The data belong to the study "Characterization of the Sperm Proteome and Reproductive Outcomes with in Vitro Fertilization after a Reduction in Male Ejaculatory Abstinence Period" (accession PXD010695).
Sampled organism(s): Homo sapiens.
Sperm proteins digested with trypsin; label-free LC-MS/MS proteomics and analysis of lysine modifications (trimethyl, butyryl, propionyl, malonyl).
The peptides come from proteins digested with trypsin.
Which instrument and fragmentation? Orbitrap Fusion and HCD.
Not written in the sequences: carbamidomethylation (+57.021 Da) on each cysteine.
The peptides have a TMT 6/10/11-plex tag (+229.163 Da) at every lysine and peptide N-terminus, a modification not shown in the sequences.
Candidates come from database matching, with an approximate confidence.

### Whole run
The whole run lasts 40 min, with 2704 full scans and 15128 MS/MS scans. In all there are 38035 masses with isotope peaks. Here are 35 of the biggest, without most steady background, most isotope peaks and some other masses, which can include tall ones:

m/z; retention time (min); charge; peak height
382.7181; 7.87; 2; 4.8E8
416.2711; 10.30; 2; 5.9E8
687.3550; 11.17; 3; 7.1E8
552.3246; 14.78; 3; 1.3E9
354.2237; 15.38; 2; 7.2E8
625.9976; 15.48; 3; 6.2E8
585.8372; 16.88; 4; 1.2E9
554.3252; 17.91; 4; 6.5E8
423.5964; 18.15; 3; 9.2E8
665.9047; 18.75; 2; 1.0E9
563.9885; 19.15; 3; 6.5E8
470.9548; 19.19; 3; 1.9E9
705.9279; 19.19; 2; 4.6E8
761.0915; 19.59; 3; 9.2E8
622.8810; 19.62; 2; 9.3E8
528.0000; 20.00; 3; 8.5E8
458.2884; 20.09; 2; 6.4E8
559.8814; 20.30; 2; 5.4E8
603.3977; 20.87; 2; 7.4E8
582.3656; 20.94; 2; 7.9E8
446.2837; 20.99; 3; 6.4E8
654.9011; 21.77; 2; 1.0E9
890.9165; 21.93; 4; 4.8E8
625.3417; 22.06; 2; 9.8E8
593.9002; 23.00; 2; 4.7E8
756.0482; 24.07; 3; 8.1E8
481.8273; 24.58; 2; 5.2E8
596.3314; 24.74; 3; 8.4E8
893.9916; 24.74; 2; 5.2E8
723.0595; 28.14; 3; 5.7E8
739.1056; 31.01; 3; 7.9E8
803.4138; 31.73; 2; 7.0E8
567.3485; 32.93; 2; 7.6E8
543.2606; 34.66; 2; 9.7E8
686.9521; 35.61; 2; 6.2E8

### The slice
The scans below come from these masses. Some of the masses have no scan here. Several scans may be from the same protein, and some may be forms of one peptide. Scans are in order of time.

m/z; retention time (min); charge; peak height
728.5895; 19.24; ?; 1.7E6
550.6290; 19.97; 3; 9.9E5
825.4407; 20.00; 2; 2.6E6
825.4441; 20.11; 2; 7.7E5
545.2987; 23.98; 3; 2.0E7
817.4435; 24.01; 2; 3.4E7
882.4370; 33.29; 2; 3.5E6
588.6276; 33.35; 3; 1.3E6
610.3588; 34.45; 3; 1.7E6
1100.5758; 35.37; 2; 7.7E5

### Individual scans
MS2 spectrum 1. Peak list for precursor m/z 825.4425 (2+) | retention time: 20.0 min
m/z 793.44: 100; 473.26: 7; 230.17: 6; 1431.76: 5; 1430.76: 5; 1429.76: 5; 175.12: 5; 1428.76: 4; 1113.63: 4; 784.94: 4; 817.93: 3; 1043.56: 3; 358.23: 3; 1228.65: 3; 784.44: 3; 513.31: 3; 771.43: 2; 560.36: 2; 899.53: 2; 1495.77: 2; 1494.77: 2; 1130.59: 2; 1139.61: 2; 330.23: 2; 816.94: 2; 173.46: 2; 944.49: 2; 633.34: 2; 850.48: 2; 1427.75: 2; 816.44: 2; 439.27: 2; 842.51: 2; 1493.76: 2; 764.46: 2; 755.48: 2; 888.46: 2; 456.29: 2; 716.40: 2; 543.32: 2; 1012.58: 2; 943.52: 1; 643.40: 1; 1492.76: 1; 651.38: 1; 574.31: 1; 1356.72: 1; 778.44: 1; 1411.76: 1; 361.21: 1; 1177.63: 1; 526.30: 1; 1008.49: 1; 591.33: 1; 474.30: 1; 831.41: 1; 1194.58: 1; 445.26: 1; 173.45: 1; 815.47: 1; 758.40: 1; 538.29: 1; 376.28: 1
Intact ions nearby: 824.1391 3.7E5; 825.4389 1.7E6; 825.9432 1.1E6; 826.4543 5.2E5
Proposed peptide: QDTSM[+15.9949]SLVSPALR
How sure: 99%
Protein: a variant or close relative of Izumo sperm-egg fusion protein 4 (IZUMO4, Q1ZYL8)
Annotated peaks: y1 175.12, cleaved tag 230.17, a1 330.23, b1 358.23, y4-NH3 439.27, a2 445.26, y4 456.29, b2 473.26, y5-NH3 526.30, y5 543.32, b3 574.31, y7 755.48, precursor-CH4SO(2+) 793.44, precursor-H2O(2+) 816.44, precursor-H2O(2+) 13C 816.94, b6-CH4SO 831.41, y8 842.51, b7-CH4SO 944.49, b7 1008.49, y10-CH4SO 1012.58, b8-CH4SO 1043.56, y11-CH4SO 1113.63, b9-CH4SO 1130.59, y11 1177.63, b9 1194.58, y12-CH4SO 1228.65, b12-CH4SO 1411.76
Probably mixed in: MLQNVQM[+15.9949]PSK (2+, m/z 825.46): y1 376.28, b2 474.30, y3 560.36, b4 716.40, b5 815.47, b6 943.52

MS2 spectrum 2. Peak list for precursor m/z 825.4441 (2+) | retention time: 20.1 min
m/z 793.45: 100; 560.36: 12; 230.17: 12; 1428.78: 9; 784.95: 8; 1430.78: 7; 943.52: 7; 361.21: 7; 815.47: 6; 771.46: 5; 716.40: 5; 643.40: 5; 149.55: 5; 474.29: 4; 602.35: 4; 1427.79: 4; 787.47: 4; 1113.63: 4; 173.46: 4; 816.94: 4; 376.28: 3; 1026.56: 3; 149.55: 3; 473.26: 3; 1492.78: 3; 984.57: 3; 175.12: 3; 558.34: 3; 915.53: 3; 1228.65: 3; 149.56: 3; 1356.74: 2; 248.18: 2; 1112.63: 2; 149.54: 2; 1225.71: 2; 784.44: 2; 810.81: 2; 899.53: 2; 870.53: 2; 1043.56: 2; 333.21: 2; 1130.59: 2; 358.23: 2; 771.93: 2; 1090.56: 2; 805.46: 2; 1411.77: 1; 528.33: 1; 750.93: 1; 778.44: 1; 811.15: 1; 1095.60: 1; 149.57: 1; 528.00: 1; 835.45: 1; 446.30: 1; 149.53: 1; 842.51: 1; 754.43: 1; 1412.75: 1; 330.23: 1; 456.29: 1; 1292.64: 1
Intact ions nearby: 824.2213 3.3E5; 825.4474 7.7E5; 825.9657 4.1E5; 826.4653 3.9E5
Same precursor as scan 1 and at about the same time. The peaks in common include that scan's b1, b2, y1, y4 and y8.
Proposed peptide: QDTSM[+15.9949]SLVSPALR
How sure: 65%
Protein: a variant or close relative of Izumo sperm-egg fusion protein 4 (IZUMO4, Q1ZYL8), if the peptide is right
Annotated peaks: y1 175.12, cleaved tag 230.17, a1 330.23, b1 358.23, y4 456.29, b2 473.26, y8 842.51, b8-CH4SO 1043.56, y11-CH4SO 1113.63, b9-CH4SO 1130.59, y12-CH4SO 1228.65, y12 1292.64, b12-CH4SO 1411.77
Probably mixed in: MLQNVQM[+15.9949]PSK (2+, m/z 825.46): y1 376.28, b2 474.29, y3 560.36, b3 602.35, b4 716.40, b5 815.47, y5 835.45, b6 943.52, b7 1090.56

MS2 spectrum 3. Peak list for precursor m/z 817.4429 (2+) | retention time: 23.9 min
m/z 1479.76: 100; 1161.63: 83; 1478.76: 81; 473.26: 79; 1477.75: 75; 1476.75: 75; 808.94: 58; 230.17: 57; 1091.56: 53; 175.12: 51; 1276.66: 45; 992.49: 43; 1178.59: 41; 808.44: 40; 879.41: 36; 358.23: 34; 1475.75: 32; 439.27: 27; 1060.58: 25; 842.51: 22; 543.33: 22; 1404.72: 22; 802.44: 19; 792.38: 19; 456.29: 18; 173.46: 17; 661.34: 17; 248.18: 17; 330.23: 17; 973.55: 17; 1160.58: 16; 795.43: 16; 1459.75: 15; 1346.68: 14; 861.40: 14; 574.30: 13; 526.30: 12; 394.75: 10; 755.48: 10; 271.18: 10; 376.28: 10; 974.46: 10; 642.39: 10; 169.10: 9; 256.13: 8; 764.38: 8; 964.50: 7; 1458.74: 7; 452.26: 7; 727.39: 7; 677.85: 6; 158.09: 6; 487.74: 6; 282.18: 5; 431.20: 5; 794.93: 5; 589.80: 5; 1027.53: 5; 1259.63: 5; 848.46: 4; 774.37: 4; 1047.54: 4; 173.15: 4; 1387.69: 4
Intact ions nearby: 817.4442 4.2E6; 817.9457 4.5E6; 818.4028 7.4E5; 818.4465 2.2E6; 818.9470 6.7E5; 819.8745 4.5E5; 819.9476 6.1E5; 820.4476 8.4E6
Relative to scan 1, this peptide measures about 16.00 Da lighter. Recurring here: scan 1's b1, b2, b3, y1, y4, y5, y7 and y8. Shifted by that mass: that scan's b7 to 992.49, b9 to 1178.59, y11 to 1161.63.
Proposed peptide: QDTSMSLVSPALR
How sure: 99%
Protein: a variant or close relative of Izumo sperm-egg fusion protein 4 (IZUMO4, Q1ZYL8)
Annotated peaks: y1-NH3 158.09, int(PA) 169.10, y1 175.12, cleaved tag 230.17, int(SPA) 256.13, y2-NH3 271.18, int(PAL) 282.18, a1 330.23, b1 358.23, y4-NH3 439.27, y4 456.29, b2 473.26, y5-NH3 526.30, y5 543.33, b3 574.30, y6 642.39, b4 661.34, y7 755.48, a5 764.38, b5-H2O 774.37, b5 792.38, precursor-H2O(2+) 808.44, precursor-NH3(2+) 808.94, y8 842.51, b6-H2O 861.40, b6 879.41, a7 964.50, y9 973.55, b7 992.49, y10 1060.58, b8 1091.56, b9-H2O 1160.58, y11 1161.63, b9 1178.59, y12-NH3 1259.63, y12 1276.66, b11 1346.68, b12 1459.75

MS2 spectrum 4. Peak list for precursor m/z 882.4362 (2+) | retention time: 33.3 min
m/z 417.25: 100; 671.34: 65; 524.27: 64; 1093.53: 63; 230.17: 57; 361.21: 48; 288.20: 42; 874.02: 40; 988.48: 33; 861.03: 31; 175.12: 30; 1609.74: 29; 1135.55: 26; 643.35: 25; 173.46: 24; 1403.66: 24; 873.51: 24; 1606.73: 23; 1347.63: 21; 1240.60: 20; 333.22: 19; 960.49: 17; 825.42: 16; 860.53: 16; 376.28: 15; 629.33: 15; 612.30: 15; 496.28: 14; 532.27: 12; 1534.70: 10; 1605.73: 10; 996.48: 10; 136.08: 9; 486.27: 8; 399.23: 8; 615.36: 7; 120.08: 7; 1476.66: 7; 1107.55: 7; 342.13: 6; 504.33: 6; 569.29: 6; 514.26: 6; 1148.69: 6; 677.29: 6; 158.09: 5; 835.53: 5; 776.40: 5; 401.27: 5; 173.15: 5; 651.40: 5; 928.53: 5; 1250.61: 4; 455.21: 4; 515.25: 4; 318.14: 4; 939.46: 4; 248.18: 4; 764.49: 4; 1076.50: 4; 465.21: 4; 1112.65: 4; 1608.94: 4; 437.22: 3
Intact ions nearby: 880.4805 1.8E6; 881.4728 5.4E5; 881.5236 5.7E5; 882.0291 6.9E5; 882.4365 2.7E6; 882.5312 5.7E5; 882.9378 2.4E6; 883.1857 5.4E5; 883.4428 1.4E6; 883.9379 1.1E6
Proposed peptide: MYFPGYFPN[+0.9840]ELR
How sure: 99%
Protein: Izumo sperm-egg fusion protein 4 (IZUMO4, Q1ZYL8)
Annotated peaks: F immonium 120.08, Y immonium 136.08, y1-NH3 158.09, y1 175.12, cleaved tag 230.17, y2 288.20, int(PGY) 318.14, a1 333.22, int(PN[+0.9840]E) 342.13, b1 361.21, y3-H2O 399.23, y3 417.25, int(PN[+0.9840]EL) 455.21, int(YFPG) 465.21, a2 496.28, y4-H2O 514.26, y4-NH3 515.25, b2 524.27, y4 532.27, y5-NH3 612.30, y5 629.33, a3 643.35, b3 671.34, int(PGYFPN[+0.9840]) 677.29, y6 776.40, b5 825.42, y7 939.46, a6 960.49, b6 988.48, y8 996.48, y9-NH3 1076.50, y9 1093.53, a7 1107.55, b7 1135.55, y10 1240.60, b9 1347.63, y11 1403.66, b10 1476.66

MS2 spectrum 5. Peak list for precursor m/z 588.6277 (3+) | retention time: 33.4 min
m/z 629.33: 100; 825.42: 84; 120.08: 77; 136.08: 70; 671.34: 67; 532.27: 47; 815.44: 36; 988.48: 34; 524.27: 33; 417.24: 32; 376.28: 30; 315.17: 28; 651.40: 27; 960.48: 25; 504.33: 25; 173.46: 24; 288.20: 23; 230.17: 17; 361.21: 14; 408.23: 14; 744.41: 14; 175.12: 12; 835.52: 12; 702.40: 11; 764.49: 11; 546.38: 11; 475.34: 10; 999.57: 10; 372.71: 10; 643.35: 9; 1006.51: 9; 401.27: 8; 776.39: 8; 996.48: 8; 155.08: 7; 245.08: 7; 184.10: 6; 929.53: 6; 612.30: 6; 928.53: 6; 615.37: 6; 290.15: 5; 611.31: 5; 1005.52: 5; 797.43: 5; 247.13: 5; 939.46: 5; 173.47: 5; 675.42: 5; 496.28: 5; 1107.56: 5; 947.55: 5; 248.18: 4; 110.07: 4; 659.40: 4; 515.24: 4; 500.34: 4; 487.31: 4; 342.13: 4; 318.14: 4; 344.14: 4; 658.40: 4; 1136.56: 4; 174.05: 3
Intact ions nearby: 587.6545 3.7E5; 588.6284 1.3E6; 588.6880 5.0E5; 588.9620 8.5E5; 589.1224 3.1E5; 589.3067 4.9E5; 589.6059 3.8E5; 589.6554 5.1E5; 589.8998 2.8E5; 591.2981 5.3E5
Same neutral mass as scan 4, at another charge and at about the same time. Shared peaks include scan 4's y1, y2, y3, y4, y5, y6, y7 and y8.
Proposed peptide: MYFPGYFPN[+0.9840]ELR
How sure: 99%
Protein: Izumo sperm-egg fusion protein 4 (IZUMO4, Q1ZYL8)
Annotated peaks: F immonium 120.08, Y immonium 136.08, int(PG) 155.08, y1 175.12, cleaved tag 230.17, int(N[+0.9840]E) 245.08, y2 288.20, y5(2+) 315.17, int(PGY) 318.14, int(PN[+0.9840]E) 342.13, b1 361.21, y3 417.24, a2 496.28, y4-NH3 515.24, b2 524.27, y4 532.27, y5-H2O 611.31, y5-NH3 612.30, y5 629.33, a3 643.35, b3 671.34, y6 776.39, a5 797.43, b5 825.42, y7 939.46, a6 960.48, b6 988.48, y8 996.48

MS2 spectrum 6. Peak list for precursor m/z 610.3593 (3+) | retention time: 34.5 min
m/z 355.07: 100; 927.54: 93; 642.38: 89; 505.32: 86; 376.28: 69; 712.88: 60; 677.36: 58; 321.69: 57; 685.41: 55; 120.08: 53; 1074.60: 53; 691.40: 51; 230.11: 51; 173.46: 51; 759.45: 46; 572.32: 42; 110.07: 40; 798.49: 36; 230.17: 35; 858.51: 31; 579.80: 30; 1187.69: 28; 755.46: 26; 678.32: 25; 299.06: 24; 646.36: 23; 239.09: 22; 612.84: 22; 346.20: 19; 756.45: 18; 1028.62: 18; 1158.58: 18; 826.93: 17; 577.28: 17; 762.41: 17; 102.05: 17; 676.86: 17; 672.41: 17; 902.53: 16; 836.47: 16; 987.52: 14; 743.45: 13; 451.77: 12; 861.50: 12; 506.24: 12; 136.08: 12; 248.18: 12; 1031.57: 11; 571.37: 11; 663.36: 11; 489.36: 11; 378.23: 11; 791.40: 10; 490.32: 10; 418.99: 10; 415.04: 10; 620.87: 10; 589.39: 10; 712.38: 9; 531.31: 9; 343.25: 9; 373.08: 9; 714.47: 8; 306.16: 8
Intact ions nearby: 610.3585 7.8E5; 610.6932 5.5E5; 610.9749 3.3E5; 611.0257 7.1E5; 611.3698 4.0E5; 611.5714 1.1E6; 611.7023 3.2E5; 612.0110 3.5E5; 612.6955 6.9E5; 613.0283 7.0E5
Proposed peptide: VQDLLEFLHEK
How sure: 99%
Protein: Triple functional domain protein (TRIO, O75962)
Annotated peaks: E immonium 102.05, H immonium 110.07, F immonium 120.08, cleaved tag 230.17, y3(2+) 321.69, y1 376.28, y4(2+) 378.23, y5(2+) 451.77, y2 505.32, b3 572.32, y3 642.38, b4 685.41, y4 755.46, b5 798.49, y5 902.53, b6 927.54, y6 1031.57, b7 1074.60, b8 1187.69

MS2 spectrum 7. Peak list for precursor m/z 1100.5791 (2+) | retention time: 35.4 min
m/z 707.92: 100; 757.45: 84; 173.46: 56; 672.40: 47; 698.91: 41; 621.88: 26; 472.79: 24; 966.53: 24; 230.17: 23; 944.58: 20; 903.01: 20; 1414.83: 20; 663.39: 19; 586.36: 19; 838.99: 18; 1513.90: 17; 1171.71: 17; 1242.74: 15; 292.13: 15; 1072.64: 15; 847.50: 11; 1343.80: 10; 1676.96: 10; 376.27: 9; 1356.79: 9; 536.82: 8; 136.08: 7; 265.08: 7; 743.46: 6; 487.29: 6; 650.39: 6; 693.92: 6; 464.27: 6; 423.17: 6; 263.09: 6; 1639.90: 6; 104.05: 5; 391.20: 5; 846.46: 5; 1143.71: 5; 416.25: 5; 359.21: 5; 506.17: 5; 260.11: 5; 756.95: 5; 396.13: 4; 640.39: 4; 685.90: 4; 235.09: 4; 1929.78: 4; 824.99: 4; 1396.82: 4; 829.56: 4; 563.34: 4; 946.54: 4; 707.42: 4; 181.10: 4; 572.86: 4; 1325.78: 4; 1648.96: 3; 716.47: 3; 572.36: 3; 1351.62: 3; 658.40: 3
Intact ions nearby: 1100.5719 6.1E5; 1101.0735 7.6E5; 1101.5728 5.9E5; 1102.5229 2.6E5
Proposed peptide: EKLDQVATAVYQMMD
How sure: 99%
Protein: Izumo sperm-egg fusion protein 4 (IZUMO4, Q1ZYL8)
Annotated peaks: M immonium 104.05, Y immonium 136.08, cleaved tag 230.17, int(MM-CO) 235.09, int(QM) 260.11, int(MM) 263.09, y2 265.08, int(YQ) 292.13, b1 359.21, int(VYQ) 391.20, y3 396.13, int(YQM) 423.17, y4-H2O 506.17, b7(2+) 621.88, b8-H2O(2+) 663.39, b8(2+) 672.40, b9-H2O(2+) 698.91, b9(2+) 707.92, b2 716.47, b10(2+) 757.45, b3 829.56, b11(2+) 838.99, b12(2+) 903.01, b4 944.58, b5 1072.64, a6 1143.71, b6 1171.71, b7 1242.74, b8-H2O 1325.78, b8 1343.80, b9-H2O 1396.82, b9 1414.83, b10 1513.90, a11 1648.96, b11 1676.96

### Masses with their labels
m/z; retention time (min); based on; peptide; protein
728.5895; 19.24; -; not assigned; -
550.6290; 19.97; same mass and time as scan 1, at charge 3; QDTSM[+15.9949]SLVSPALR; a variant or close relative of IZUMO4
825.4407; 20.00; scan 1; QDTSM[+15.9949]SLVSPALR; a variant or close relative of IZUMO4
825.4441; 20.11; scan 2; QDTSM[+15.9949]SLVSPALR (uncertain); a variant or close relative of IZUMO4, if the peptide is right
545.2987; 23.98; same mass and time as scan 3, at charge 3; QDTSMSLVSPALR; a variant or close relative of IZUMO4
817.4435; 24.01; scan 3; QDTSMSLVSPALR; a variant or close relative of IZUMO4
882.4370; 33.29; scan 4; MYFPGYFPN[+0.9840]ELR; IZUMO4
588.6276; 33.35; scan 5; MYFPGYFPN[+0.9840]ELR; IZUMO4
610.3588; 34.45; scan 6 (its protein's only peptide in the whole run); VQDLLEFLHEK; TRIO (rests on one peptide)
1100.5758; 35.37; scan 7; EKLDQVATAVYQMMD; IZUMO4

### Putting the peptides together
- Scans 1, 3, 4, 5 and 7: 3 peptides of Izumo sperm-egg fusion protein 4 (IZUMO4, Q1ZYL8) or of its close relatives. Scan 2 may belong here too.